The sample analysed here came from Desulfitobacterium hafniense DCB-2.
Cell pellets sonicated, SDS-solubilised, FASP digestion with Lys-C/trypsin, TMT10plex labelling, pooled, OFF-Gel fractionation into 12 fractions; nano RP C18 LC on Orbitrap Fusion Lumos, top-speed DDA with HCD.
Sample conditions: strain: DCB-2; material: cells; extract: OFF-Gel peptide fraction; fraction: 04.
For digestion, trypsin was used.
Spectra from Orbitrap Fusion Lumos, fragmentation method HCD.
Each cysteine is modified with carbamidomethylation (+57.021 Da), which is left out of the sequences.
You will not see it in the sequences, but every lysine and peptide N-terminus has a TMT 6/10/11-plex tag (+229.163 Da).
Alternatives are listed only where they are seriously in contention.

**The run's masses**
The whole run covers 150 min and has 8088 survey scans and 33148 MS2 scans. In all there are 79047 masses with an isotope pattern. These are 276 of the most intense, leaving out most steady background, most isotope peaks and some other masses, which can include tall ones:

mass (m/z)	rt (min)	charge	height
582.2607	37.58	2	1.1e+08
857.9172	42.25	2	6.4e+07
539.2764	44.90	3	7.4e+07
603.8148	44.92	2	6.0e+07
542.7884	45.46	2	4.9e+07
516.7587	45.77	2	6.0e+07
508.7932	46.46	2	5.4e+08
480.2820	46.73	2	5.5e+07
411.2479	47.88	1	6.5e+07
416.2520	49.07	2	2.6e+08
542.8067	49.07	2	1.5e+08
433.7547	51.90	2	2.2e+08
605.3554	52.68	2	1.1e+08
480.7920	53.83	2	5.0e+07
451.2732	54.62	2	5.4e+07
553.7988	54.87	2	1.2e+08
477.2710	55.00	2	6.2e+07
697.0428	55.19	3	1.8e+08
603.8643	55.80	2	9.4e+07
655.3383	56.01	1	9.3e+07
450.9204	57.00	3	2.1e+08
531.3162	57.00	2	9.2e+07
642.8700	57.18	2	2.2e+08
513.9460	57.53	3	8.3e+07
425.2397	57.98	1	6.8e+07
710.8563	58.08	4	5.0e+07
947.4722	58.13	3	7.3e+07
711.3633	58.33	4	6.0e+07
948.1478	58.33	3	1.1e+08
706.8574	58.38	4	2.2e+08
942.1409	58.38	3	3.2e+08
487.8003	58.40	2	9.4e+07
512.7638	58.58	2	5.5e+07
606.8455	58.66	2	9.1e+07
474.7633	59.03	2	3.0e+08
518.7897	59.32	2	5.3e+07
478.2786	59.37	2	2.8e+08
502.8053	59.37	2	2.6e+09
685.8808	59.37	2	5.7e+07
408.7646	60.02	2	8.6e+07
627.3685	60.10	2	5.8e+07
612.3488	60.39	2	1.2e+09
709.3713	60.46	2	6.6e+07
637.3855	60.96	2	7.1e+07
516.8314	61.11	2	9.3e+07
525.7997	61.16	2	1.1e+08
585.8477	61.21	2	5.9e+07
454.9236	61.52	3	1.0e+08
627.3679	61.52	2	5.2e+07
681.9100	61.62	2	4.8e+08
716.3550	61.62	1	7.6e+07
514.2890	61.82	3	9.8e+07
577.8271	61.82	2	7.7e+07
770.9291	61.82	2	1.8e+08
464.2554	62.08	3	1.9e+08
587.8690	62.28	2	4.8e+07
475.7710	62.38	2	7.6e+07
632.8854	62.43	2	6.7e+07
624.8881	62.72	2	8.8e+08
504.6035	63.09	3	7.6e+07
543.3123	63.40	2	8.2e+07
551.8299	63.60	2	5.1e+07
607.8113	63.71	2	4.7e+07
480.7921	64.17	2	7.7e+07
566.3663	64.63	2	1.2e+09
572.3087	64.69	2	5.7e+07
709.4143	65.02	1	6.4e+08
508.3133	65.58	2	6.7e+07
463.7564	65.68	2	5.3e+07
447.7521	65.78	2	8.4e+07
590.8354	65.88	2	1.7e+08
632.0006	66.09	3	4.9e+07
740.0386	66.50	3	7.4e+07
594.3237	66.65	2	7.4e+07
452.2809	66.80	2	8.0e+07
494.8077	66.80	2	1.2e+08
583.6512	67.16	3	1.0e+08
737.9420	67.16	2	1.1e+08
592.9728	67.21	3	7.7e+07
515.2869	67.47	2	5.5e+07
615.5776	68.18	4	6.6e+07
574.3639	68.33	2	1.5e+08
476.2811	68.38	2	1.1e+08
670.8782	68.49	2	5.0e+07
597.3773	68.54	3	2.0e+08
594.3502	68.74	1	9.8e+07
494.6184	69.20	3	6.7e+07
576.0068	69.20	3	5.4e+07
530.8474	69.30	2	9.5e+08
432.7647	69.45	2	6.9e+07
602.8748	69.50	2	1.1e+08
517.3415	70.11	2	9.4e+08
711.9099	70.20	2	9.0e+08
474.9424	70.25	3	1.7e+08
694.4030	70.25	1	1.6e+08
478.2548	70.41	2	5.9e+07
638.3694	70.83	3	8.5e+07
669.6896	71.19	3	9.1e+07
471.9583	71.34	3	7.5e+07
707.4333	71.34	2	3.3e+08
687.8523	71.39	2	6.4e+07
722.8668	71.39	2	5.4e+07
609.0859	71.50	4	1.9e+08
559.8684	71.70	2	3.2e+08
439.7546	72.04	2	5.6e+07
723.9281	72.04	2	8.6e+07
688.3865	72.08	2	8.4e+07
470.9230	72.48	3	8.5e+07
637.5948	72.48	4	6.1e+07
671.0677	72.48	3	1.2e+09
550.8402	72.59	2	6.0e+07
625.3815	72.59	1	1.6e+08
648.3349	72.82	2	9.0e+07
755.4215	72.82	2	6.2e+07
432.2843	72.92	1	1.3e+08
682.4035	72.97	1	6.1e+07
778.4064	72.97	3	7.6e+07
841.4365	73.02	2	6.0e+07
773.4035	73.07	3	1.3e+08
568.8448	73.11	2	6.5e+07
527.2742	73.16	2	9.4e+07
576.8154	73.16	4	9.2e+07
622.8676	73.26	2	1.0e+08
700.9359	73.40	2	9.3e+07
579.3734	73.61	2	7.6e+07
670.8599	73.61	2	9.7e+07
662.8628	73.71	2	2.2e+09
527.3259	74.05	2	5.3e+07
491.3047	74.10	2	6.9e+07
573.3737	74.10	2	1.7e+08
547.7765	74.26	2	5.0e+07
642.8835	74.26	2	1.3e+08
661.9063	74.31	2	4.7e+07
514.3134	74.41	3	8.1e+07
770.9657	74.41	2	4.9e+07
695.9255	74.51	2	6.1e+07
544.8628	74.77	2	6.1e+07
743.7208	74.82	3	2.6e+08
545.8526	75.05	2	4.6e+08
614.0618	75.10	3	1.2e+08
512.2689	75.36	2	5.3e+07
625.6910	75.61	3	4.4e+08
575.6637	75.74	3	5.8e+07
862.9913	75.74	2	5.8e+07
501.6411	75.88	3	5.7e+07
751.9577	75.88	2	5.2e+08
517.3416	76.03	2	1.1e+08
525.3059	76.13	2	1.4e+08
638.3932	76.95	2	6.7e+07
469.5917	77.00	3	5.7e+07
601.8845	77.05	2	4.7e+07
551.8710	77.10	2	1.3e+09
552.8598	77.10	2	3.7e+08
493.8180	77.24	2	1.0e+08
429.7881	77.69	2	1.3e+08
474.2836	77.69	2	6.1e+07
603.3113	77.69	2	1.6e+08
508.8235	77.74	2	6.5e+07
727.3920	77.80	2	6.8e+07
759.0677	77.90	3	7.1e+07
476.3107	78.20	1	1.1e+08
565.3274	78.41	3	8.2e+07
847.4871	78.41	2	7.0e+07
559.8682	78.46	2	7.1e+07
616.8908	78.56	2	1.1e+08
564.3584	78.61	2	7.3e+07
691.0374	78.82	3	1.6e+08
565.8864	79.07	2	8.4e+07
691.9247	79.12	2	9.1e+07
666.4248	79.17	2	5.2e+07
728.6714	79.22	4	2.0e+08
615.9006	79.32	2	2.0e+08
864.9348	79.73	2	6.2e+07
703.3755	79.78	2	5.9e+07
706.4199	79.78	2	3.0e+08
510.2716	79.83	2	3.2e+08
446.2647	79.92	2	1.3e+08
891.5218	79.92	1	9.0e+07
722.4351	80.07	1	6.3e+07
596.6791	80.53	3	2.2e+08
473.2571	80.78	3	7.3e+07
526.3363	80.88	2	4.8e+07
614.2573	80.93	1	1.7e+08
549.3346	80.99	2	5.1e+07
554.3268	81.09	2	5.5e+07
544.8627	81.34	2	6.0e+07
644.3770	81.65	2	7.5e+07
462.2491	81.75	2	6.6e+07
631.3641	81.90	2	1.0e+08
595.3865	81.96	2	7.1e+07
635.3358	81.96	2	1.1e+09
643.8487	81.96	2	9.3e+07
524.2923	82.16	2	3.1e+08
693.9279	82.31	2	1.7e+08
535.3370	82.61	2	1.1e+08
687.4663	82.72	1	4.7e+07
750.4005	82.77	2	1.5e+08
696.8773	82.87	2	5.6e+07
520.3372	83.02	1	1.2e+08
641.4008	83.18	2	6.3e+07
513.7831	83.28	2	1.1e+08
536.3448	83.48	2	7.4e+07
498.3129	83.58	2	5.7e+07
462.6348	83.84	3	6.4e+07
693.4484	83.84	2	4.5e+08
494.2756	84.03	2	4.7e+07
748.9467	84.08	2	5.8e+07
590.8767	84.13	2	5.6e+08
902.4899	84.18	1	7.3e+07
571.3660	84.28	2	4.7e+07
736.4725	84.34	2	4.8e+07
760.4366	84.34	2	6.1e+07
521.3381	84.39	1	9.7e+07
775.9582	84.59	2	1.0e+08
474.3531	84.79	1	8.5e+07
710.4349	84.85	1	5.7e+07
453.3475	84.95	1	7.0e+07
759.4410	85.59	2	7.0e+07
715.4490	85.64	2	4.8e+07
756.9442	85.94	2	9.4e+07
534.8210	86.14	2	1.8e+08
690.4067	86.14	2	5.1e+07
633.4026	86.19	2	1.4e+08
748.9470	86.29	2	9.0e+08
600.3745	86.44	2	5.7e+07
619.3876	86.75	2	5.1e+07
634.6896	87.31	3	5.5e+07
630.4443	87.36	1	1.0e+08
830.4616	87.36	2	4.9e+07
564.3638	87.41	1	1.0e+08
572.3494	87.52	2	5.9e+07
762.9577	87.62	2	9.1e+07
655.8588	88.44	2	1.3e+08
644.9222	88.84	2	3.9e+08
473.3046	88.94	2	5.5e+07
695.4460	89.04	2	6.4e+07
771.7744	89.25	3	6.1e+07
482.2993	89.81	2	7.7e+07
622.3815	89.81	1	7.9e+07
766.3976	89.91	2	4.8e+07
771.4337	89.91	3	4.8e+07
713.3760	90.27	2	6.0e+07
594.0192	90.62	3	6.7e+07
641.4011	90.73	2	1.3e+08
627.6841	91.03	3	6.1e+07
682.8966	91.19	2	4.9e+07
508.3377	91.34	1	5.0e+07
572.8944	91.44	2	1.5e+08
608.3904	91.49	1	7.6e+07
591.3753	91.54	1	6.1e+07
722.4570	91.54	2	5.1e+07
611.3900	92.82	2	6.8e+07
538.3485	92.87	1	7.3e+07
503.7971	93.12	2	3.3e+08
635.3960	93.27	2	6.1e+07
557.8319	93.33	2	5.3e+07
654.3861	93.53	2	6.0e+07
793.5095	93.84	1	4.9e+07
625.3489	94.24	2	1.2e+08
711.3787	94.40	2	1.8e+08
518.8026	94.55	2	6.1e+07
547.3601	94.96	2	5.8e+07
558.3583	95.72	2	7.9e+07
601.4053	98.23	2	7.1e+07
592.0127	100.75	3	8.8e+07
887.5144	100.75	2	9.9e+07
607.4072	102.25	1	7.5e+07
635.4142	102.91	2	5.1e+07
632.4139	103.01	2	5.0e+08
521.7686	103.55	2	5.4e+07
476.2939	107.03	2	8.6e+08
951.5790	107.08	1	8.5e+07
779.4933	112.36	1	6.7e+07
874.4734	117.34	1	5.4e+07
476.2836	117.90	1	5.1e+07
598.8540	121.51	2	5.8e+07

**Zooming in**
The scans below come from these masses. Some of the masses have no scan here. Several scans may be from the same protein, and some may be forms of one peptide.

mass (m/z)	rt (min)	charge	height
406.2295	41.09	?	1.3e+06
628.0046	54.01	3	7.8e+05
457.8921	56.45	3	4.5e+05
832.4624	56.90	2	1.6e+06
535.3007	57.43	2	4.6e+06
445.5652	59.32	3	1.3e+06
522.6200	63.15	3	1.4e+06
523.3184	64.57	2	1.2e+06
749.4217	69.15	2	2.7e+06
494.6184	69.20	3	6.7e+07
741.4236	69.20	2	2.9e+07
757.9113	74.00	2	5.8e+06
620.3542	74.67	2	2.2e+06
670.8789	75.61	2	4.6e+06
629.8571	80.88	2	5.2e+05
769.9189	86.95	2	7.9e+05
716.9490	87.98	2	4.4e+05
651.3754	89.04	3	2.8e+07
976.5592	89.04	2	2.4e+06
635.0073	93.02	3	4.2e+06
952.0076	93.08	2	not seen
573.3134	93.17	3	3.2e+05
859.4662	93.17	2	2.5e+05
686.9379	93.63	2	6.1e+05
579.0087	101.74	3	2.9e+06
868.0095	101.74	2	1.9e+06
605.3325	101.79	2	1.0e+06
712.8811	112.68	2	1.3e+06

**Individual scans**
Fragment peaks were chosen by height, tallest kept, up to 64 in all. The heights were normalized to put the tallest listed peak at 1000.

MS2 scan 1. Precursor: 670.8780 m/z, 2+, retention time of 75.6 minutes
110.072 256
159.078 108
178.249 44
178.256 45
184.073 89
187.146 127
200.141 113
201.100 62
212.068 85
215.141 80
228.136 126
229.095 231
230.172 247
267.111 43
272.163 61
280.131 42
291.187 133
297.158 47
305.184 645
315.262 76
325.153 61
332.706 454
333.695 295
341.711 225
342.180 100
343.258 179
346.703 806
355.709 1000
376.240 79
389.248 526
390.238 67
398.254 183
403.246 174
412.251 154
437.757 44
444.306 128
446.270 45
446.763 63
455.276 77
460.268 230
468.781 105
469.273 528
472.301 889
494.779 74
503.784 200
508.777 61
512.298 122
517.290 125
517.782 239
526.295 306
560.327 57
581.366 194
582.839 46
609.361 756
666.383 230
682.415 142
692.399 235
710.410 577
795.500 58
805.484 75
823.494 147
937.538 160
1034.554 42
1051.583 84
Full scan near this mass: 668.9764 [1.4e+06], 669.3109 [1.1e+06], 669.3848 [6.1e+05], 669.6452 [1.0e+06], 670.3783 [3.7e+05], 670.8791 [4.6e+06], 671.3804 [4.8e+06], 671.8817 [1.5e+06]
Interpreted peaks: 343.258 = b1+, 472.301 = b2+, 609.361 = b3+, 710.410 = b4+, 823.494 = b5+, 412.251 = b5++, 937.538 = b6+, 469.273 = b6++, 1051.583 = b7+, 526.295 = b7++, 582.839 = b8++, 159.078 = y2-H2O+, 272.163 = y3-H2O+, 692.399 = b4-H2O+, 805.484 = b5-H2O+, 403.246 = b5-H2O++, 460.268 = b6-H2O++, 1034.554 = b7-NH3+, 517.290 = b7-H2O++, 517.782 = b7-NH3++, 315.262 = a1+, 444.306 = a2+, 581.366 = a3+, 682.415 = a4+, 795.500 = a5+, 187.146 = int(TI-CO), 200.141 = int(IN-CO), 201.100 = int(NN-CO), 215.141 = int(TI), 228.136 = int(IN), 229.095 = int(NN), 267.111 = int(EH), 342.180 = int(INN), 110.072 = imm. H, 230.172 = tag ion
Ranking:
* LEHTINNLGT	almost certain

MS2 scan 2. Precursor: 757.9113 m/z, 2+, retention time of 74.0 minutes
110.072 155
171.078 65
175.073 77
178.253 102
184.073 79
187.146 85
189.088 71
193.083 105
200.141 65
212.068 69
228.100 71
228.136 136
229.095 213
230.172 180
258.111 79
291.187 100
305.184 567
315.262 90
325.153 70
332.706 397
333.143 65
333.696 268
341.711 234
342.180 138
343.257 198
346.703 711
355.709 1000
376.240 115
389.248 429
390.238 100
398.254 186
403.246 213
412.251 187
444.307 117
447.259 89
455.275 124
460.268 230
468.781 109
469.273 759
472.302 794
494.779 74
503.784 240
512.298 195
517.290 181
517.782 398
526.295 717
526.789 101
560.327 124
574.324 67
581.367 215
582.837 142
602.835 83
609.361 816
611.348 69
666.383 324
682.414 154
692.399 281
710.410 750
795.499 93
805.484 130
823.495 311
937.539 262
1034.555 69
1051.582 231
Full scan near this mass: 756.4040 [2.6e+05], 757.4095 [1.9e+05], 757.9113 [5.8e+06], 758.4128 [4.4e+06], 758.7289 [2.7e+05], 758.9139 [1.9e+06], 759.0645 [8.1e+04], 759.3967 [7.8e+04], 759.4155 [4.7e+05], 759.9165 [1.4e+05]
Against scan 1, this peptide measures about 174.07 Da heavier. The peaks in common include that scan's b3+, b4+, b5+, b6+, b6++, b7+, b7++ and b8++.
Interpreted peaks: 193.083 = y2+, 343.257 = b1+, 472.302 = b2+, 609.361 = b3+, 710.410 = b4+, 823.495 = b5+, 937.539 = b6+, 469.273 = b6++, 1051.582 = b7+, 526.295 = b7++, 582.837 = b8++, 611.348 = b9++, 175.073 = y2-H2O+, 333.143 = y4-H2O+, 692.399 = b4-H2O+, 805.484 = b5-H2O+, 460.268 = b6-H2O++, 1034.555 = b7-NH3+, 517.290 = b7-H2O++, 517.782 = b7-NH3++, 574.324 = b8-NH3++, 602.835 = b9-NH3++, 315.262 = a1+, 444.307 = a2+, 581.367 = a3+, 682.414 = a4+, 795.499 = a5+, 171.078 = int(TS-H2O), 189.088 = int(TS), 200.141 = int(IN-CO), 228.136 = int(IN), 229.095 = int(NN), 342.180 = int(INN), 110.072 = imm. H, 230.172 = tag ion
Ranking:
* LEHTINNLGTSS	almost certain

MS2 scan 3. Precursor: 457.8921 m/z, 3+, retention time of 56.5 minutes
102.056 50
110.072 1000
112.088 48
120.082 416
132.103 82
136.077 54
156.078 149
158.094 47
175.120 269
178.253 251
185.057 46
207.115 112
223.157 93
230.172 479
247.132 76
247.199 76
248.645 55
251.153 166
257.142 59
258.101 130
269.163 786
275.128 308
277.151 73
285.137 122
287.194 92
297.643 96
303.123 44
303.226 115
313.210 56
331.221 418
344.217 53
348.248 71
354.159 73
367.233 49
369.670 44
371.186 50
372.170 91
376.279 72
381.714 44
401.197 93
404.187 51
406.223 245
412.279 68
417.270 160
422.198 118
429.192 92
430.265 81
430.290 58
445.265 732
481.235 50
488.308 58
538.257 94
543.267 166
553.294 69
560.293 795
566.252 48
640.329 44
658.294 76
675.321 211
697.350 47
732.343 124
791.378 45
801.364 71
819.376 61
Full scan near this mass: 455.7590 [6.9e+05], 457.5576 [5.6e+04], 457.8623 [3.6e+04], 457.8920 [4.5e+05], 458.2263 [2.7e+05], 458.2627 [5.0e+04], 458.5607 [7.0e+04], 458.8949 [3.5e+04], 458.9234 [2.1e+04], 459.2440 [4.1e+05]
Interpreted peaks: 132.103 = y1+, 269.163 = y2+, 406.223 = y3+, 553.294 = y4+, 277.151 = y4++, 640.329 = y5+, 697.350 = y6+, 331.221 = b1+, 445.265 = b2+, 560.293 = b3+, 675.321 = b4+, 732.343 = b5+, 819.376 = b6+, 251.153 = y2-H2O+, 543.267 = b3-NH3+, 658.294 = b4-NH3+, 801.364 = b6-H2O+, 303.226 = a1+, 417.270 = a2+, 791.378 = a6+, 247.132 = int(HH-CO), 257.142 = int(FH-CO), 275.128 = int(HH), 285.137 = int(FH), 354.159 = int(SFH-H2O), 372.170 = int(SFH), 422.198 = int(FHH), 429.192 = int(GSFH), 110.072 = imm. H, 120.082 = imm. F, 230.172 = tag ion
Ranking:
* TNDDGSFHHL	almost certain

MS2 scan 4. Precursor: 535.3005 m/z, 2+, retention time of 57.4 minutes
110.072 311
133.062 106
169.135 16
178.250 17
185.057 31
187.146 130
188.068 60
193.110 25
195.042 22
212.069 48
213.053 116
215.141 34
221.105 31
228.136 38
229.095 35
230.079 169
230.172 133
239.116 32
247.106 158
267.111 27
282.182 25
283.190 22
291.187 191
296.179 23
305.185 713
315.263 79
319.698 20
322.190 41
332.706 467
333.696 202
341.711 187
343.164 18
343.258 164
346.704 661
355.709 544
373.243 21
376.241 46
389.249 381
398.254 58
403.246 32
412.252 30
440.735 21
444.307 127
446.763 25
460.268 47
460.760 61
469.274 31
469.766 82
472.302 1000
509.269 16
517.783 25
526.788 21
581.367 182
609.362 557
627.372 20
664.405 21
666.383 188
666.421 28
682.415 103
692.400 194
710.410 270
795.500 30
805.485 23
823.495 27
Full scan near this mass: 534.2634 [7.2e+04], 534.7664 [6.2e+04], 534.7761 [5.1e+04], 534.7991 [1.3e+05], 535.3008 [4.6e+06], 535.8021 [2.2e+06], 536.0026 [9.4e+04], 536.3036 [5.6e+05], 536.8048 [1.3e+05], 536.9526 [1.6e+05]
Relative to scan 1, this peptide measures about 271.15 Da lighter. The peaks in common include that scan's b1+, b2+, b3+, b4+, b5+, b5++ and b6++.
Interpreted peaks: 133.062 = y1+, 247.106 = y2+, 343.258 = b1+, 472.302 = b2+, 609.362 = b3+, 710.410 = b4+, 355.709 = b4++, 823.495 = b5+, 412.252 = b5++, 469.274 = b6++, 229.095 = y2-H2O+, 230.079 = y2-NH3+, 343.164 = y3-NH3+, 692.400 = b4-H2O+, 346.704 = b4-H2O++, 805.485 = b5-H2O+, 403.246 = b5-H2O++, 460.268 = b6-H2O++, 460.760 = b6-NH3++, 315.263 = a1+, 444.307 = a2+, 581.367 = a3+, 682.415 = a4+, 795.500 = a5+, 526.788 = parent-NH3++, 187.146 = int(TI-CO), 215.141 = int(TI), 221.105 = int(HT-H2O), 228.136 = int(IN), 239.116 = int(HT), 267.111 = int(EH), 110.072 = imm. H, 230.172 = tag ion
Ranking:
* LEHTINN	almost certain

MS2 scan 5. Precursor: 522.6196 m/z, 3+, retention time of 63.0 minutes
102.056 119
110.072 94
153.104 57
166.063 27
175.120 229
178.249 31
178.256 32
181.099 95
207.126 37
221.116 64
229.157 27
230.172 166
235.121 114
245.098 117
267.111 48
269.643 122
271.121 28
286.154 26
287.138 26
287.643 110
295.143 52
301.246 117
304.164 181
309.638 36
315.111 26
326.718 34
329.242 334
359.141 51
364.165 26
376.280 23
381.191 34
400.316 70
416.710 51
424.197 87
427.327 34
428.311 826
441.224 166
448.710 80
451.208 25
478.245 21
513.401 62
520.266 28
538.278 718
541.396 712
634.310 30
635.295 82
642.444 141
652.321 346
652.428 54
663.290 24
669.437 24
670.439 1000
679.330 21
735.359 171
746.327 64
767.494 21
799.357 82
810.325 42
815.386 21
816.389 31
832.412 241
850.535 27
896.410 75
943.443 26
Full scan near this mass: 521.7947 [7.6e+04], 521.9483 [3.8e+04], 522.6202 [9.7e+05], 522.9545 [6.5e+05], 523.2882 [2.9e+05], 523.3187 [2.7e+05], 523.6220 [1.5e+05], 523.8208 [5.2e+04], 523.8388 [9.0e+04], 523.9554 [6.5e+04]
Interpreted peaks: 175.120 = y1+, 304.164 = y2+, 441.224 = y3+, 221.116 = y3++, 538.278 = y4+, 269.643 = y4++, 652.321 = y5+, 799.357 = y6+, 896.410 = y7+, 448.710 = y7++, 329.242 = b1+, 428.311 = b2+, 541.396 = b3+, 670.439 = b4+, 767.494 = b5+, 286.154 = y2-H2O+, 287.138 = y2-NH3+, 424.197 = y3-NH3+, 520.266 = y4-H2O+, 634.310 = y5-H2O+, 635.295 = y5-NH3+, 735.359 = y6-CH4SO+, 832.412 = y7-CH4SO+, 416.710 = y7-CH4SO++, 652.428 = b4-H2O+, 850.535 = b6-CH4SO+, 301.246 = a1+, 400.316 = a2+, 513.401 = a3+, 642.444 = a4+, 207.126 = int(PH-CO), 235.121 = int(PH), 245.098 = int(PM(ox)), 267.111 = int(HE), 359.141 = int(PM(ox)N), 364.165 = int(PHE), 102.056 = imm. E, 110.072 = imm. H, 230.172 = tag ion
Ranking:
* VVLEPM(ox)NPHER	almost certain

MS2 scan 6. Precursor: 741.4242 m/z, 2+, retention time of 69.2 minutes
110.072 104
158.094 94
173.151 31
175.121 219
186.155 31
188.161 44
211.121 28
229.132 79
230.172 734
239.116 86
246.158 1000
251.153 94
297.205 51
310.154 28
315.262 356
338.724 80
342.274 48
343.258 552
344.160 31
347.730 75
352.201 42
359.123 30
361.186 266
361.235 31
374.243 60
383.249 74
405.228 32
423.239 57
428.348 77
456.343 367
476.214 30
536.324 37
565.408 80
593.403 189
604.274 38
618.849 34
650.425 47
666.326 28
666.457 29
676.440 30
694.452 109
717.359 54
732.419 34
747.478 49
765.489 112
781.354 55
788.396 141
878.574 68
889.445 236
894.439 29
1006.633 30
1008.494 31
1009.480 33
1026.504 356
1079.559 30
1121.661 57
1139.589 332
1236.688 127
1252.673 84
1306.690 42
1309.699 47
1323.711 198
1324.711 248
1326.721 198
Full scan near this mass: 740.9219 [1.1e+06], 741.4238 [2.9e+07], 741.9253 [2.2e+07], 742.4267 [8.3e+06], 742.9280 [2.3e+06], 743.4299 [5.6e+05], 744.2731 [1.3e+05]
Interpreted peaks: 175.121 = y1+, 246.158 = y2+, 361.186 = y3+, 476.214 = y4+, 604.274 = y5+, 717.359 = y6+, 788.396 = y7+, 889.445 = y8+, 1026.504 = y9+, 1139.589 = y10+, 343.258 = b1+, 456.343 = b2+, 593.403 = b3+, 694.452 = b4+, 765.489 = b5+, 383.249 = b5++, 878.574 = b6+, 1006.633 = b7+, 1121.661 = b8+, 1236.688 = b9+, 618.849 = b9++, 158.094 = y1-NH3+, 229.132 = y2-NH3+, 344.160 = y3-NH3+, 1008.494 = y9-H2O+, 1009.480 = y9-NH3+, 676.440 = b4-H2O+, 747.478 = b5-H2O+, 374.243 = b5-H2O++, 315.262 = a1+, 428.348 = a2+, 565.408 = a3+, 666.457 = a4+, 732.419 = parent-H2O++, 211.121 = int(HT-CO), 239.116 = int(HT), 251.153 = int(IH), 310.154 = int(HTA), 352.201 = int(IHT), 359.123 = int(QDD), 423.239 = int(IHTA), 110.072 = imm. H, 230.172 = tag ion
Ranking:
* IIHTALQDDAR	almost certain

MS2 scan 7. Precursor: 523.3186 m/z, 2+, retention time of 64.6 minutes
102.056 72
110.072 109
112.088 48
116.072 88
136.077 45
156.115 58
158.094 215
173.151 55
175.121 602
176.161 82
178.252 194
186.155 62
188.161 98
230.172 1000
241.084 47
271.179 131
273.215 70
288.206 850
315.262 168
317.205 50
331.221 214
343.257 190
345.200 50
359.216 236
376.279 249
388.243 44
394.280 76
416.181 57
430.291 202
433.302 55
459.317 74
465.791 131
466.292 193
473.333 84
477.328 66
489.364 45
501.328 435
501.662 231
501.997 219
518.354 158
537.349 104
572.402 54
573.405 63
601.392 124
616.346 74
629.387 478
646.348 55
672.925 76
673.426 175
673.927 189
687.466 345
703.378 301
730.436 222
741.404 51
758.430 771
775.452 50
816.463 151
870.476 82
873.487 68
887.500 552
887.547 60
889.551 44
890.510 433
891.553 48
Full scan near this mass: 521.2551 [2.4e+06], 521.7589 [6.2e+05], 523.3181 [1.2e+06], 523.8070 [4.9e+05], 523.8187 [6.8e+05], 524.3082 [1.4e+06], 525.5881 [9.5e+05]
Interpreted peaks: 175.121 = y1+, 288.206 = y2+, 616.346 = y5+, 703.378 = y6+, 343.257 = b1+, 430.291 = b2+, 501.328 = b3+, 629.387 = b4+, 758.430 = b5+, 158.094 = y1-NH3+, 271.179 = y2-NH3+, 741.404 = b5-NH3+, 315.262 = a1+, 473.333 = a3+, 601.392 = a4+, 730.436 = a5+, 416.181 = int(SAQE), 102.056 = imm. E, 112.088 = imm. R-NH3, 230.172 = tag ion
Ranking:
* LSAQEIR	almost certain

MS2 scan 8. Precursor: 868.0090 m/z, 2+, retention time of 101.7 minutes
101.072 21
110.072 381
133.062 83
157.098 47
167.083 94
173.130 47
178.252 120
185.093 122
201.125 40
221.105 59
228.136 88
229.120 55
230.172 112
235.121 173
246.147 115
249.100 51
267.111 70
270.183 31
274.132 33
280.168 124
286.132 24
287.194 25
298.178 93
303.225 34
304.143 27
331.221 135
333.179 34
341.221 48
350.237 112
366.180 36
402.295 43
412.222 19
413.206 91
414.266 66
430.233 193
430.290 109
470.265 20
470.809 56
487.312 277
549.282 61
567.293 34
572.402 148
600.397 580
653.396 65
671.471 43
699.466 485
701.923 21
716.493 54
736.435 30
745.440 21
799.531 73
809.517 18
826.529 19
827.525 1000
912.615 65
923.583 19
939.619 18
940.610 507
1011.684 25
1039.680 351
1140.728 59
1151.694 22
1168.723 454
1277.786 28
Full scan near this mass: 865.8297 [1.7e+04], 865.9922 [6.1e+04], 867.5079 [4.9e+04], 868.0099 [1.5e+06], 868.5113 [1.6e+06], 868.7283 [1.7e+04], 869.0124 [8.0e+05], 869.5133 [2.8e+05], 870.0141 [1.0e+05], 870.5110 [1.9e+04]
Interpreted peaks: 133.062 = y1+, 246.147 = y2+, 333.179 = y3+, 430.233 = y4+, 567.293 = y5+, 331.221 = b1+, 430.290 = b2+, 487.312 = b3+, 600.397 = b4+, 699.466 = b5+, 827.525 = b6+, 940.610 = b7+, 1039.680 = b8+, 1168.723 = b9+, 653.396 = b10++, 701.923 = b11++, 745.440 = b12++, 228.136 = y2-H2O+, 229.120 = y2-NH3+, 412.222 = y4-H2O+, 413.206 = y4-NH3+, 549.282 = y5-H2O+, 809.517 = b6-H2O+, 923.583 = b7-NH3+, 1151.694 = b9-NH3+, 736.435 = b12-H2O++, 303.225 = a1+, 402.295 = a2+, 572.402 = a4+, 671.471 = a5+, 799.531 = a6+, 912.615 = a7+, 1011.684 = a8+, 1140.728 = a9+, 157.098 = int(VG), 167.083 = int(PS-H2O), 173.130 = int(SL-CO), 185.093 = int(PS), 201.125 = int(SL), 235.121 = int(HP), 249.100 = int(EH-H2O), 267.111 = int(EH), 270.183 = int(VGI), 280.168 = int(PSL-H2O), 298.178 = int(PSL), 341.221 = int(IVQ), 366.180 = int(VEH), 470.265 = int(QIVE), 101.072 = imm. Q, 110.072 = imm. H, 230.172 = tag ion
Ranking:
* TVGIVQIVEHPSLN	almost certain

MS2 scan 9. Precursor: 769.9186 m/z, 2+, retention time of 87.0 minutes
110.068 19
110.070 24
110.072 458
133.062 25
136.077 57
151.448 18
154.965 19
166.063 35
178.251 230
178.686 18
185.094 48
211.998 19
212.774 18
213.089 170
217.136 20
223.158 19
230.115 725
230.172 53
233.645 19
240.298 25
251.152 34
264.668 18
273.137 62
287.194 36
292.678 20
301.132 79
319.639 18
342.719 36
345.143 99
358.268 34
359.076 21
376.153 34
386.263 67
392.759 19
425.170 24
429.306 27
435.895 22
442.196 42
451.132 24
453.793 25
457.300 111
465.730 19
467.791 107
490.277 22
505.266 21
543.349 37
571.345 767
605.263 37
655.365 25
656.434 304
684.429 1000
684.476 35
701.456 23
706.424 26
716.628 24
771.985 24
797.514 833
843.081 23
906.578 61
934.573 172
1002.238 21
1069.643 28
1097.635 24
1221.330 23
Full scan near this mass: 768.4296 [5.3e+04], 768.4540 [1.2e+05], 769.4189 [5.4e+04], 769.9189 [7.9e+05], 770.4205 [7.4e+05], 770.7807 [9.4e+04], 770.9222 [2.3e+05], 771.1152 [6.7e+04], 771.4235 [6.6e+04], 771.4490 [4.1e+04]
Interpreted peaks: 133.062 = y1+, 230.115 = y2+, 345.143 = y3+, 442.196 = y4+, 605.263 = y5+, 287.194 = b1+, 386.263 = b2+, 457.300 = b3+, 571.345 = b4+, 684.429 = b5+, 797.514 = b6+, 934.573 = b7+, 467.791 = b7++, 1097.635 = b8+, 655.365 = b10++, 213.089 = y2-NH3+, 425.170 = y4-NH3+, 358.268 = a2+, 429.306 = a3+, 543.349 = a4+, 656.434 = a5+, 906.578 = a7+, 1069.643 = a8+, 223.158 = int(IH-CO), 251.152 = int(IH), 273.137 = int(HY-CO), 301.132 = int(HY), 376.153 = int(YPD), 110.072 = imm. H, 136.077 = imm. Y, 230.172 = tag ion
Ranking:
* GVANIIHYPDPN	almost certain

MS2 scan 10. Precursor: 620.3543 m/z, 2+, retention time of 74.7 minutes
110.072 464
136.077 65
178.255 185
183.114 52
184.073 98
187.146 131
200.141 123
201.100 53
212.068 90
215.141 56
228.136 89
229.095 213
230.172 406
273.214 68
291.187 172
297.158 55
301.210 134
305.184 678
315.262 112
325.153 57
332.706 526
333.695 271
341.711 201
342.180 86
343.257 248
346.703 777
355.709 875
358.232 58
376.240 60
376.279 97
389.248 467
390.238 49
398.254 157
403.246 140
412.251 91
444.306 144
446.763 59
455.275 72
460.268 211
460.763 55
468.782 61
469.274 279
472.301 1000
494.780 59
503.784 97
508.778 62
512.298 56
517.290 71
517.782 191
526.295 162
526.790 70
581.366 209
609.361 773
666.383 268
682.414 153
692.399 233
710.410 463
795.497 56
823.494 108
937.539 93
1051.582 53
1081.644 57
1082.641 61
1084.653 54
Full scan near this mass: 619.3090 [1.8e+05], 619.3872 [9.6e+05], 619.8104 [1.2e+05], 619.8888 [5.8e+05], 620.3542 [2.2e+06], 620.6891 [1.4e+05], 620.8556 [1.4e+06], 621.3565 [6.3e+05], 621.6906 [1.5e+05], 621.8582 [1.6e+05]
Relative to scan 1, this peptide measures about 101.05 Da lighter. Shared peaks include scan 1's b3+, b4+, b5+, b5++, b6+, b6++, b7+ and b7++.
Interpreted peaks: 343.257 = b1+, 472.301 = b2+, 609.361 = b3+, 710.410 = b4+, 355.709 = b4++, 823.494 = b5+, 412.251 = b5++, 937.539 = b6+, 469.274 = b6++, 1051.582 = b7+, 526.295 = b7++, 692.399 = b4-H2O+, 346.703 = b4-H2O++, 403.246 = b5-H2O++, 460.268 = b6-H2O++, 460.763 = b6-NH3++, 517.290 = b7-H2O++, 517.782 = b7-NH3++, 315.262 = a1+, 444.306 = a2+, 581.366 = a3+, 682.414 = a4+, 795.497 = a5+, 187.146 = int(TI-CO), 200.141 = int(IN-CO), 201.100 = int(NN-CO), 215.141 = int(TI), 228.136 = int(IN), 229.095 = int(NN), 342.180 = int(INN), 110.072 = imm. H, 230.172 = tag ion
Ranking:
* LEHTINNLG	almost certain

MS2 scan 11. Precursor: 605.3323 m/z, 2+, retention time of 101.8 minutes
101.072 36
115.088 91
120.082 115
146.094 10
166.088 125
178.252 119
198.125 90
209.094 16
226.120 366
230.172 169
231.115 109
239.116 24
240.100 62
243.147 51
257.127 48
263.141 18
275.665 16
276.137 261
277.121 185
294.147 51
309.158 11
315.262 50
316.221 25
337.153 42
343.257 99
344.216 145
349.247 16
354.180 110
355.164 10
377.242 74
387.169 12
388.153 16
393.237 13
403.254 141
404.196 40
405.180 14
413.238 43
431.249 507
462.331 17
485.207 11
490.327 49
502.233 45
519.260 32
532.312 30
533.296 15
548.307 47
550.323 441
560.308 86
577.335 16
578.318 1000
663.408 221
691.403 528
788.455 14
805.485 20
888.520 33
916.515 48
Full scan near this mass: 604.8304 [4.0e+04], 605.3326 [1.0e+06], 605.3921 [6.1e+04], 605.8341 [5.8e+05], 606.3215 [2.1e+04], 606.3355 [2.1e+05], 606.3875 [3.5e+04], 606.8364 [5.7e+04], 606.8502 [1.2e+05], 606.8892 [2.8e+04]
Interpreted peaks: 166.088 = y1+, 294.147 = y2+, 519.260 = y4+, 344.216 = b1+, 431.249 = b2+, 578.318 = b3+, 691.403 = b4+, 788.455 = b5+, 916.515 = b6+, 276.137 = y2-H2O+, 277.121 = y2-NH3+, 404.196 = y3-H2O+, 405.180 = y3-NH3+, 502.233 = y4-NH3+, 413.238 = b2-H2O+, 560.308 = b3-H2O+, 316.221 = a1+, 403.254 = a2+, 550.323 = a3+, 663.408 = a4+, 888.520 = a6+, 198.125 = int(PQ-CO), 226.120 = int(PQ), 257.127 = int(QQ), 354.180 = int(PQQ), 101.072 = imm. Q, 120.082 = imm. F, 230.172 = tag ion
Ranking:
* NSFIPQQF	almost certain

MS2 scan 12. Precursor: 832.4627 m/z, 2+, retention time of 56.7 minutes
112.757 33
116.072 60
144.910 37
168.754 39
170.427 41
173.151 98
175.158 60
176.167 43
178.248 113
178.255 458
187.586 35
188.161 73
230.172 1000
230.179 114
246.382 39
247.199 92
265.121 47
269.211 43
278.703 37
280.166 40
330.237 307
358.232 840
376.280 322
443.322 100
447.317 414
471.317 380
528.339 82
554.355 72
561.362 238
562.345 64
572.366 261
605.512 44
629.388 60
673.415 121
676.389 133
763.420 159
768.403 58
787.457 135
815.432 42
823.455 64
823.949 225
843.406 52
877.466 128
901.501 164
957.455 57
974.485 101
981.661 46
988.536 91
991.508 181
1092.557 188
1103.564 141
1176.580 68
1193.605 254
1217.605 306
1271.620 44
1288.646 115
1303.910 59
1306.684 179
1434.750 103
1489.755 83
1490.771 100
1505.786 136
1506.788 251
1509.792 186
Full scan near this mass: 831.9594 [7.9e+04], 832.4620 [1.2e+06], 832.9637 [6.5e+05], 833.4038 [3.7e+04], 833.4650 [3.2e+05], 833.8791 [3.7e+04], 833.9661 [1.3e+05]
Interpreted peaks: 376.280 = y1+, 447.317 = y2+, 561.362 = y3+, 676.389 = y4+, 763.420 = y5+, 877.466 = y6+, 991.508 = y7+, 1092.557 = y8+, 1193.605 = y9+, 1306.684 = y10+, 358.232 = b1+, 471.317 = b2+, 572.366 = b3+, 673.415 = b4+, 787.457 = b5+, 901.501 = b6+, 988.536 = b7+, 1103.564 = b8+, 1217.605 = b9+, 1288.646 = b10+, 974.485 = y7-NH3+, 1176.580 = y9-NH3+, 554.355 = b3-H2O+, 1271.620 = b10-NH3+, 330.237 = a1+, 443.322 = a2+, 823.455 = parent-H2O++, 823.949 = parent-NH3++, 230.172 = tag ion
Ranking:
* QLTTNNSN(deam)NAK	more likely than not
* QLTTNNSNN(deam)AK	less likely
Too few site-determining ions to place the modification firmly.

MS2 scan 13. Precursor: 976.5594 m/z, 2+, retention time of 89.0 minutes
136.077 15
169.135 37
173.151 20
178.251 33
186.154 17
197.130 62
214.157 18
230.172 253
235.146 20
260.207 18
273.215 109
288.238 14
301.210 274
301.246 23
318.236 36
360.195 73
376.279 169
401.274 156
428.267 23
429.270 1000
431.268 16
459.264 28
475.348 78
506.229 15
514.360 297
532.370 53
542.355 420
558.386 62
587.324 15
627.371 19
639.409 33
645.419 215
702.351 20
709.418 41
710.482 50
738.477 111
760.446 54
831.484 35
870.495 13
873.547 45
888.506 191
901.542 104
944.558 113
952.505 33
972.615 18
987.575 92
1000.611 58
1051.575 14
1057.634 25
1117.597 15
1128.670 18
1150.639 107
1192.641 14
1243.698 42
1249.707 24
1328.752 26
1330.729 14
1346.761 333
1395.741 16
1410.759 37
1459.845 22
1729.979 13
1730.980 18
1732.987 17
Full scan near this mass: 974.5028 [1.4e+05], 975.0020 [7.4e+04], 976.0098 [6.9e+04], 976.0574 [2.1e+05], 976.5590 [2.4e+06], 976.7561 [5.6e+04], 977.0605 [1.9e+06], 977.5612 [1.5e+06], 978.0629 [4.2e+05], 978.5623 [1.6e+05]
Interpreted peaks: 376.279 = y1+, 475.348 = y2+, 709.418 = y4+, 952.505 = y7+, 1051.575 = y8+, 1410.759 = y11+, 301.210 = b1+, 429.270 = b2+, 542.355 = b3+, 639.409 = b4+, 738.477 = b5+, 901.542 = b6+, 1000.611 = b7+, 1057.634 = b8+, 1128.670 = b9+, 1243.698 = b10+, 1330.729 = b11+, 558.386 = y3-CH4SO+, 645.419 = y4-CH4SO+, 760.446 = y5-CH4SO+, 831.484 = y6-CH4SO+, 888.506 = y7-CH4SO+, 987.575 = y8-CH4SO+, 1150.639 = y9-CH4SO+, 1249.707 = y10-CH4SO+, 1346.761 = y11-CH4SO+, 1459.845 = y12-CH4SO+, 273.215 = a1+, 401.274 = a2+, 514.360 = a3+, 710.482 = a5+, 873.547 = a6+, 972.615 = a7+, 944.558 = parent-CH4SO++, 169.135 = int(PV-CO), 197.130 = int(PV), 360.195 = int(PVY), 459.264 = int(PVYV), 587.324 = int(PVYVGA), 136.077 = imm. Y, 230.172 = tag ion
Ranking:
* AQIPVYVGADSM(ox)VK	almost certain

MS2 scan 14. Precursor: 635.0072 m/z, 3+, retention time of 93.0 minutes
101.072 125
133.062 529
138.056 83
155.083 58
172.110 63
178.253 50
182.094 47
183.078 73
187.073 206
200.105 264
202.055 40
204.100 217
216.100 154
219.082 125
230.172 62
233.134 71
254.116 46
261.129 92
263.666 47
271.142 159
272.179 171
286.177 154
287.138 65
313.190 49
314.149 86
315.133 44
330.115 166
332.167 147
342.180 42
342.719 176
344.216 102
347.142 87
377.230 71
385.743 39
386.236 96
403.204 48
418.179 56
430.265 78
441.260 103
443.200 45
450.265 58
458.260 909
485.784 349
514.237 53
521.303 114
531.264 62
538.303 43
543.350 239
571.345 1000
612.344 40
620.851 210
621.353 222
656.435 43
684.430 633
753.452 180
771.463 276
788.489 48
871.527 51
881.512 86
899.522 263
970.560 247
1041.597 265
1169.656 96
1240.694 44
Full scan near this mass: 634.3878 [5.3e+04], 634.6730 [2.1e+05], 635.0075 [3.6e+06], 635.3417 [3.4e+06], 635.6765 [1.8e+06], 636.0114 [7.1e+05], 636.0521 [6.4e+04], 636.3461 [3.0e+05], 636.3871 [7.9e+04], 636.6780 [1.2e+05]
Interpreted peaks: 133.062 = y1+, 204.100 = y2+, 344.216 = b1+, 458.260 = b2+, 571.345 = b3+, 684.430 = b4+, 771.463 = b5+, 899.522 = b6+, 970.560 = b7+, 1041.597 = b8+, 1169.656 = b9+, 1240.694 = b10+, 187.073 = y2-NH3+, 314.149 = y3-H2O+, 315.133 = y3-NH3+, 753.452 = b5-H2O+, 881.512 = b6-H2O+, 430.265 = a2+, 543.350 = a3+, 656.435 = a4+, 871.527 = a6+, 172.110 = int(QA-CO), 200.105 = int(QA), 216.100 = int(SQ), 219.082 = int(AM(ox)), 233.134 = int(M(ox)L-CO), 261.129 = int(M(ox)L), 271.142 = int(QAA), 287.138 = int(SQA), 313.190 = int(LAQ), 332.167 = int(AM(ox)L), 342.180 = int(AAQA), 347.142 = int(QAM(ox)), 403.204 = int(AM(ox)LA), 418.179 = int(AQAM(ox)), 101.072 = imm. Q, 230.172 = tag ion
Ranking:
* NNILSQAAQAM(ox)LAQAN	almost certain

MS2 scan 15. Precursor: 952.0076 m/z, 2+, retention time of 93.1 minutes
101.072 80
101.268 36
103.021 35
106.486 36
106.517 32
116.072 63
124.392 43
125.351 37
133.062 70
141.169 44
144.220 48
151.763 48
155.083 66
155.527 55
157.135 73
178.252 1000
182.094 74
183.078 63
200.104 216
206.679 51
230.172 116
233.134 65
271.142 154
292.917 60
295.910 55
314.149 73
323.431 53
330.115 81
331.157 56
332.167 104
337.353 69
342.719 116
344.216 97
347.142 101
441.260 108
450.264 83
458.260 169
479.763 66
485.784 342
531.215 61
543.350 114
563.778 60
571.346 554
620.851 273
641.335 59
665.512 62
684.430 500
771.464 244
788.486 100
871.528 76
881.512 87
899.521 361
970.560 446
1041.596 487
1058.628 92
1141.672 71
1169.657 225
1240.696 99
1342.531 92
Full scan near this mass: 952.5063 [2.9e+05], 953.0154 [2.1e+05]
Same neutral mass as scan 14, at another charge and at about the same time. The peaks in common include scan 14's b4+, b5+, b6+, b7+, b8+, b9+, b10+ and y1+.
Interpreted peaks: 133.062 = y1+, 344.216 = b1+, 458.260 = b2+, 571.346 = b3+, 684.430 = b4+, 771.464 = b5+, 899.521 = b6+, 970.560 = b7+, 1041.596 = b8+, 1169.657 = b9+, 1240.696 = b10+, 314.149 = y3-H2O+, 881.512 = b6-H2O+, 543.350 = a3+, 871.528 = a6+, 200.104 = int(QA), 271.142 = int(QAA), 332.167 = int(AM(ox)L), 347.142 = int(QAM(ox)), 101.072 = imm. Q, 230.172 = tag ion
Ranking:
* NNILSQAAQAM(ox)LAQAN	almost certain

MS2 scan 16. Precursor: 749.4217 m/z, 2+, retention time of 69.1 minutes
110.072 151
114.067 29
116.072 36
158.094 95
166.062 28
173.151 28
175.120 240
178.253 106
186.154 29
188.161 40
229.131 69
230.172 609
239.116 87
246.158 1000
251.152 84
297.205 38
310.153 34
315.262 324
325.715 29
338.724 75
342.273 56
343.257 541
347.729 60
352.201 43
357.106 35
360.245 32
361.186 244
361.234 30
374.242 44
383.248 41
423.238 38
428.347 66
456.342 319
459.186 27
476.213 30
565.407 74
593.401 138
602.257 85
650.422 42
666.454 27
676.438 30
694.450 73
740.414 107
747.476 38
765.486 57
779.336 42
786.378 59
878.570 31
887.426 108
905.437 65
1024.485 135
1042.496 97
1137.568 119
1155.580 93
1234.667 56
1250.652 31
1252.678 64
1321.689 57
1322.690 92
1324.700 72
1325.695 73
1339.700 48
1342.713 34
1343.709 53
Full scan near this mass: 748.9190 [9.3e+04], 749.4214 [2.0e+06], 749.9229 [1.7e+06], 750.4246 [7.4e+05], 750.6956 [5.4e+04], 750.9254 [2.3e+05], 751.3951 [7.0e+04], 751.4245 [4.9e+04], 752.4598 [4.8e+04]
Interpreted peaks: nothing assigned
Ranking: no reliable match

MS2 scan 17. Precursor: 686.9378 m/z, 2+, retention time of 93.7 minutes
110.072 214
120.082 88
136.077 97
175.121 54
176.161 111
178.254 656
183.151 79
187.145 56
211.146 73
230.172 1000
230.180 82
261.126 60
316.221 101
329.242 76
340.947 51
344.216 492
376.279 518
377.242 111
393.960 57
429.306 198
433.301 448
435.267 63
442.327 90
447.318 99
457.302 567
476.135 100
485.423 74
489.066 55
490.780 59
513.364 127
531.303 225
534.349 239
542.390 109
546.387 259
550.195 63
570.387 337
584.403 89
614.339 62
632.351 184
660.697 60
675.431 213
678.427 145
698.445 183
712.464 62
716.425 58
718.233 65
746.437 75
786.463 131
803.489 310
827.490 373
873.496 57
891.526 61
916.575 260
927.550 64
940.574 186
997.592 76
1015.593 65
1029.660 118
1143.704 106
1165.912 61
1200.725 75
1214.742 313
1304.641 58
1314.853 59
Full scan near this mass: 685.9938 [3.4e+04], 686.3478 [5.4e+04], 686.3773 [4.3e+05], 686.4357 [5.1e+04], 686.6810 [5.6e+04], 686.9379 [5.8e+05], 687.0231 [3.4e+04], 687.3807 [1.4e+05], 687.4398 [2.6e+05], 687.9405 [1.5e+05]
Interpreted peaks: 376.279 = y1+, 433.301 = y2+, 546.387 = y3+, 675.431 = y4+, 803.489 = y5+, 916.575 = y6+, 1029.660 = y7+, 344.216 = b1+, 457.302 = b2+, 570.387 = b3+, 698.445 = b4+, 827.490 = b5+, 940.574 = b6+, 997.592 = b7+, 786.463 = y5-NH3+, 316.221 = a1+, 429.306 = a2+, 542.390 = a3+, 678.427 = parent-NH3++, 230.172 = tag ion
Ranking:
* NLIQELGK	almost certain

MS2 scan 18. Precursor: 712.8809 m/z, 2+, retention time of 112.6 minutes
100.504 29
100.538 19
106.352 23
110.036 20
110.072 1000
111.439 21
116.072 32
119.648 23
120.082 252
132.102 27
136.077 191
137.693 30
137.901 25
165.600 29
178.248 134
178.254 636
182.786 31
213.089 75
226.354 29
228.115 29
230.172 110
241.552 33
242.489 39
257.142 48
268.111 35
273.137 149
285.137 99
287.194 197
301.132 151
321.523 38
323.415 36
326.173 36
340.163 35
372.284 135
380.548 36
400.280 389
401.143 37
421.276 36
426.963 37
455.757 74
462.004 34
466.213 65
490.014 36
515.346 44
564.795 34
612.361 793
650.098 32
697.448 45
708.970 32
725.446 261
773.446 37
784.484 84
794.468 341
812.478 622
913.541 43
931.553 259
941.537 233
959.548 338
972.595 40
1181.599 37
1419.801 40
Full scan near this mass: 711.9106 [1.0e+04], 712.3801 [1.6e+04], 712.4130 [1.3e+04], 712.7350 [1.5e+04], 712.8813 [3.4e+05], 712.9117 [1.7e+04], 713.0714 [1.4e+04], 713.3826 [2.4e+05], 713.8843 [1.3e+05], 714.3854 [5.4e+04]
Interpreted peaks: 466.213 = y3+, 287.194 = b1+, 400.280 = b2+, 612.361 = b4+, 725.446 = b5+, 812.478 = b6+, 959.548 = b7+, 794.468 = b6-H2O+, 941.537 = b7-H2O+, 372.284 = a2+, 697.448 = a5+, 784.484 = a6+, 931.553 = a7+, 213.089 = int(PD), 257.142 = int(FH-CO), 273.137 = int(HY-CO), 285.137 = int(FH), 301.132 = int(HY), 326.173 = int(LPD), 110.072 = imm. H, 120.082 = imm. F, 136.077 = imm. Y, 230.172 = tag ion
Ranking:
* GLPDISFHYF	almost certain

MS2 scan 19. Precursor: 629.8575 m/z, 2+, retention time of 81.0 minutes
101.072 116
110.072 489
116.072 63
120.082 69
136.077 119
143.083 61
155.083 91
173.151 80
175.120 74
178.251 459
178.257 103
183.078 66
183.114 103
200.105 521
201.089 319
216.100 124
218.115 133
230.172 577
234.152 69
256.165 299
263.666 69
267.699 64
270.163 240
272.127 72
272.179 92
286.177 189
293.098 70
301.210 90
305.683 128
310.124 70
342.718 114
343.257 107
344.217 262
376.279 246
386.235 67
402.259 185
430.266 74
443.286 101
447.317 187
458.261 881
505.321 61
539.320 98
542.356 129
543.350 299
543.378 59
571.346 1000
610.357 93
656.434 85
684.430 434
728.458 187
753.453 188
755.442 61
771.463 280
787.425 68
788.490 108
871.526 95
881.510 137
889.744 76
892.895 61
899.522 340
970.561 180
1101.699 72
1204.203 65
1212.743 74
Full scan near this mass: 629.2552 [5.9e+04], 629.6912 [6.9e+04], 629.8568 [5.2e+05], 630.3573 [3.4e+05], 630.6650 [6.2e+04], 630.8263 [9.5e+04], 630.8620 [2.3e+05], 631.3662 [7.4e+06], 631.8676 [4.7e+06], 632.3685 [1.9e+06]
Against scan 14, this peptide measures about 644.30 Da lighter. Shared peaks include scan 14's b1+, b2+, b3+, b4+, b5+, b6+ and b7+.
Interpreted peaks: 218.115 = y2+, 344.217 = b1+, 458.261 = b2+, 571.346 = b3+, 684.430 = b4+, 771.463 = b5+, 899.522 = b6+, 970.561 = b7+, 200.105 = y2-H2O+, 201.089 = y2-NH3+, 272.127 = y3-NH3+, 753.453 = b5-H2O+, 881.510 = b6-H2O+, 430.266 = a2+, 543.350 = a3+, 656.434 = a4+, 871.526 = a6+, 143.083 = int(AA), 216.100 = int(SQ), 101.072 = imm. Q, 230.172 = tag ion
Ranking:
* NNILSQAAQA	almost certain

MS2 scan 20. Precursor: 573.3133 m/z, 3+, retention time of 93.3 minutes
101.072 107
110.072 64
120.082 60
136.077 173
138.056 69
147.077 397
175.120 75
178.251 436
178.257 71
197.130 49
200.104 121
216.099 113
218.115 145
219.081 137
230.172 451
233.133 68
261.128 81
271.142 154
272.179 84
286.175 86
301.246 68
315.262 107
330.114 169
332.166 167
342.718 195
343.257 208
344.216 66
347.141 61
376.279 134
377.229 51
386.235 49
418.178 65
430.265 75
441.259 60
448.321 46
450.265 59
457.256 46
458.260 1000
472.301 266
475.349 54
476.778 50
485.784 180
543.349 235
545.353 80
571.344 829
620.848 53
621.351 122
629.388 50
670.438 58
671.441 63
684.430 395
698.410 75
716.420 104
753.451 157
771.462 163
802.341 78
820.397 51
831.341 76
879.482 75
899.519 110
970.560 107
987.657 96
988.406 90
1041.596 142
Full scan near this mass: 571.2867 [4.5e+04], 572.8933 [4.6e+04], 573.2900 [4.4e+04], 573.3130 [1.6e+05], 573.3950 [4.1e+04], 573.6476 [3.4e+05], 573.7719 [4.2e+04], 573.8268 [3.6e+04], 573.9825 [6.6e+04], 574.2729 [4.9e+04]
Compared with scan 14, this peptide measures about 185.08 Da lighter. The peaks in common include that scan's b1+, b2+, b3+, b4+, b5+, b6+, b7+ and b8+.
Interpreted peaks: 147.077 = y1+, 218.115 = y2+, 344.216 = b1+, 458.260 = b2+, 571.344 = b3+, 684.430 = b4+, 771.462 = b5+, 899.519 = b6+, 970.560 = b7+, 1041.596 = b8+, 200.104 = y2-H2O+, 753.451 = b5-H2O+, 430.265 = a2+, 543.349 = a3+, 216.099 = int(SQ), 219.081 = int(AM(ox)), 233.133 = int(M(ox)L-CO), 261.128 = int(M(ox)L), 271.142 = int(QAA), 332.166 = int(AM(ox)L), 347.141 = int(QAM(ox)), 418.178 = int(AQAM(ox)), 101.072 = imm. Q, 230.172 = tag ion
Ranking:
* NNILSQAAQAM(ox)LAQ	almost certain

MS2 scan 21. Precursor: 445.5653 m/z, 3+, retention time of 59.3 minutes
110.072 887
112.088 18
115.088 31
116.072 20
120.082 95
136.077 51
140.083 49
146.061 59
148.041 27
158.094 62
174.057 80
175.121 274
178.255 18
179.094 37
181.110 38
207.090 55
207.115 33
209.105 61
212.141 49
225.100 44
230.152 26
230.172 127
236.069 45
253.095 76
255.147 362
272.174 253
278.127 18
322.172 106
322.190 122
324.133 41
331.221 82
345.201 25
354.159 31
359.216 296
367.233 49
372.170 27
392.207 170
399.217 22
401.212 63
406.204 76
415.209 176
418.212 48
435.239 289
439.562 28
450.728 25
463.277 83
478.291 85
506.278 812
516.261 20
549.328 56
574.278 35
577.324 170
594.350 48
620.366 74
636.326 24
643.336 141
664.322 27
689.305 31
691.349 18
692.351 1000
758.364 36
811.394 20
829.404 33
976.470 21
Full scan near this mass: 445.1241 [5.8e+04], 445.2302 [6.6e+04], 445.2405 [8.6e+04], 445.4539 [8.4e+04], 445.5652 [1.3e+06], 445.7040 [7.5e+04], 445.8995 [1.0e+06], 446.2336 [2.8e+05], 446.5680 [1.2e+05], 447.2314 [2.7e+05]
Interpreted peaks: 175.121 = y1+, 272.174 = y2+, 435.239 = y3+, 643.336 = y5+, 322.172 = y5++, 758.364 = y6+, 976.470 = y8+, 359.216 = b1+, 577.324 = b3+, 692.351 = b4+, 829.404 = b5+, 415.209 = b5++, 450.728 = b6++, 158.094 = y1-NH3+, 255.147 = y2-NH3+, 418.212 = y3-NH3+, 811.394 = b5-H2O+, 406.204 = b5-H2O++, 331.221 = a1+, 478.291 = a2+, 549.328 = a3+, 439.562 = parent-H2O+++, 181.110 = int(HA-CO), 209.105 = int(HA), 225.100 = int(DH-CO), 253.095 = int(DH), 324.133 = int(ADH), 372.170 = int(HAY), 110.072 = imm. H, 112.088 = imm. R-NH3, 120.082 = imm. F, 136.077 = imm. Y, 230.172 = tag ion
Ranking:
* EFADHAYPR	almost certain

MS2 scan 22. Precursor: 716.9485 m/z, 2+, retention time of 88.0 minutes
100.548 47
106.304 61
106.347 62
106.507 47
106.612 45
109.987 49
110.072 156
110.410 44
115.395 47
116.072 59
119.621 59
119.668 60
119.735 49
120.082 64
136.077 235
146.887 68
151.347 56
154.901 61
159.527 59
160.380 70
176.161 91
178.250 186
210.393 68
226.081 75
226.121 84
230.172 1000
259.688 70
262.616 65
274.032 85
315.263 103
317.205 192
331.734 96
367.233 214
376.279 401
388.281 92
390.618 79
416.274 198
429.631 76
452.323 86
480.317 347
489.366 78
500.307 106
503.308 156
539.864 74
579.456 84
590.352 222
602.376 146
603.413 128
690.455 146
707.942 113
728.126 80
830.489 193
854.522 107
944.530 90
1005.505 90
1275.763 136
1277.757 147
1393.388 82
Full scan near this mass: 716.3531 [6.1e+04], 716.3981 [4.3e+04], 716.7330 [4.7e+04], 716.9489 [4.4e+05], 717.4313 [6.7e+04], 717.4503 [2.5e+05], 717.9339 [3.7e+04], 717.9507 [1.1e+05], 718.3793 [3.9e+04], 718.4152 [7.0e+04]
Interpreted peaks: 376.279 = y1+, 489.366 = y2+, 603.413 = y3+, 317.205 = b1+, 416.274 = b2+, 503.308 = b3+, 602.376 = b4+, 830.489 = b6+, 944.530 = b7+, 500.307 = y7-H2O++, 388.281 = a2+, 707.942 = parent-H2O++, 230.172 = tag ion
Ranking:
* SVSVIDNLK	almost certain

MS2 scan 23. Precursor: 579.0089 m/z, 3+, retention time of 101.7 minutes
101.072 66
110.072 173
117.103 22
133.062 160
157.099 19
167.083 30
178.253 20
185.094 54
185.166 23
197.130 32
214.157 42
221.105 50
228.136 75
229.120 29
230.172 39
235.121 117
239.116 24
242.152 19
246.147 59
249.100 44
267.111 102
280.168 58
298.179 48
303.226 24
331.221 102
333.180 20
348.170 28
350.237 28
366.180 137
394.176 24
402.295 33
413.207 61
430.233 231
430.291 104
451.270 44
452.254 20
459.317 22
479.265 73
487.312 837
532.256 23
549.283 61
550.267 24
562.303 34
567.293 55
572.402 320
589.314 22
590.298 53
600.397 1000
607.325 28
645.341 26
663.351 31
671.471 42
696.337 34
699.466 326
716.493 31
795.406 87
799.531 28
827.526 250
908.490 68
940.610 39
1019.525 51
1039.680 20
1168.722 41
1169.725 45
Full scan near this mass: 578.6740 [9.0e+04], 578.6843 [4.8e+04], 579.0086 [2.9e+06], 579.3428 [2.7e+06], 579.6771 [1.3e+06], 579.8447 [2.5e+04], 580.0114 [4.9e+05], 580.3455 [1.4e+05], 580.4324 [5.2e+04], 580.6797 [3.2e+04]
Same neutral mass as scan 8, in a different charge state and at about the same time. The peaks in common include scan 8's b7+, b8+, b9+, y1+, y2+, y3+, y4+ and y5+.
Interpreted peaks: 133.062 = y1+, 246.147 = y2+, 333.180 = y3+, 430.233 = y4+, 567.293 = y5+, 696.337 = y6+, 795.406 = y7+, 908.490 = y8+, 331.221 = b1+, 430.291 = b2+, 487.312 = b3+, 600.397 = b4+, 699.466 = b5+, 827.526 = b6+, 940.610 = b7+, 1039.680 = b8+, 1168.722 = b9+, 228.136 = y2-H2O+, 229.120 = y2-NH3+, 413.207 = y4-NH3+, 549.283 = y5-H2O+, 550.267 = y5-NH3+, 1019.525 = y9-NH3+, 303.226 = a1+, 402.295 = a2+, 459.317 = a3+, 572.402 = a4+, 671.471 = a5+, 799.531 = a6+, 157.099 = int(VG), 167.083 = int(PS-H2O), 185.094 = int(PS), 214.157 = int(QI-CO), 235.121 = int(HP), 239.116 = int(EH-CO), 242.152 = int(QI), 249.100 = int(EH-H2O), 267.111 = int(EH), 280.168 = int(PSL-H2O), 298.179 = int(PSL), 348.170 = int(VEH-H2O), 366.180 = int(VEH), 479.265 = int(IVEH), 101.072 = imm. Q, 110.072 = imm. H, 230.172 = tag ion, 1169.725 = b9+ isotope
Ranking:
* TVGIVQIVEHPSLN	almost certain

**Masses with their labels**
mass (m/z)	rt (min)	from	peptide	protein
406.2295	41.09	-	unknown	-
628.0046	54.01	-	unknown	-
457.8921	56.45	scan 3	TNDDGSFHHL	GmrSD restriction endonucleases N-terminal domain-containing protein (B8FVS2)
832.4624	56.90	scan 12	QLTTNNSN(deam)NAK (site uncertain)	Flagellin (B8FTV4)
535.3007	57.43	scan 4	LEHTINN	Flagellin (B8FTV4)
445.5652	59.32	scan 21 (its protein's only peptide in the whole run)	EFADHAYPR	Beta-lactamase domain protein (B8G0S0) (rests on one peptide)
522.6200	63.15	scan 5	VVLEPM(ox)NPHER	khpB
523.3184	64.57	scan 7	LSAQEIR	GmrSD restriction endonucleases N-terminal domain-containing protein (B8FVS2)
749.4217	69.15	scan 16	unknown	-
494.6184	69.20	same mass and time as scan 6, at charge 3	IIHTALQDDAR	khpB
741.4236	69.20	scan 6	IIHTALQDDAR	khpB
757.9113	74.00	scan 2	LEHTINNLGTSS	Flagellin (B8FTV4)
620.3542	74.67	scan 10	LEHTINNLG	Flagellin (B8FTV4)
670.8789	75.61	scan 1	LEHTINNLGT	Flagellin (B8FTV4)
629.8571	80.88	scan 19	NNILSQAAQA	Flagellin (B8FTV4)
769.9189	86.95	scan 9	GVANIIHYPDPN	Aminotransferase (B8G247)
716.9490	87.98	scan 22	SVSVIDNLK	ABC transporter substrate-binding protein (B8FWQ6)
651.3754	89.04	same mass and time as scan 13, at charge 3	AQIPVYVGADSM(ox)VK	ABC transporter substrate-binding protein (B8FWQ6)
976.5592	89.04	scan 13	AQIPVYVGADSM(ox)VK	ABC transporter substrate-binding protein (B8FWQ6)
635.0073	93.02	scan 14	NNILSQAAQAM(ox)LAQAN	Flagellin (B8FTV4)
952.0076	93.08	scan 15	NNILSQAAQAM(ox)LAQAN	Flagellin (B8FTV4)
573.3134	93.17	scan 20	NNILSQAAQAM(ox)LAQ	Flagellin (B8FTV4)
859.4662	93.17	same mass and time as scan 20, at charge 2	NNILSQAAQAM(ox)LAQ	Flagellin (B8FTV4)
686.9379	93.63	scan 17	NLIQELGK	Aminotransferase (B8G247)
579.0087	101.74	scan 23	TVGIVQIVEHPSLN	ABC transporter substrate-binding protein (B8FWQ6)
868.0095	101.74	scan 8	TVGIVQIVEHPSLN	ABC transporter substrate-binding protein (B8FWQ6)
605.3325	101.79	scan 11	NSFIPQQF	cysteine synthase (B8G0Z3)
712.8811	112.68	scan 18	GLPDISFHYF	PhoH-like protein (B8FUL5)

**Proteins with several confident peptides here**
- Scans 1, 2, 4, 10, 12, 14, 15, 19 and 20: 8 peptides of Flagellin (Dhaf_4189, B8FTV4). These scans cover residues 15-25, 323-334 and 359-374 of its 385 residues.
- Scans 3 and 7: 2 peptides of GmrSD restriction endonucleases N-terminal domain-containing protein (Dhaf_0643, B8FVS2). These scans cover residues 105-114 and 174-180 of its 374 residues.
- Scans 5 and 6: 2 peptides of RNA-binding protein KhpB (khpB, B8G0L4). These scans cover residues 165-175 and 177-187 of its 212 residues.
- Scans 8, 13, 22 and 23: 3 peptides of ABC transporter substrate-binding protein (Dhaf_4553, B8FWQ6). These scans cover residues 35-48, 179-187 and 244-257 of its 329 residues.
- Scans 9 and 17: 2 peptides of Aminotransferase (Dhaf_1309, B8G247). These scans cover residues 41-52 and 328-335 of its 378 residues.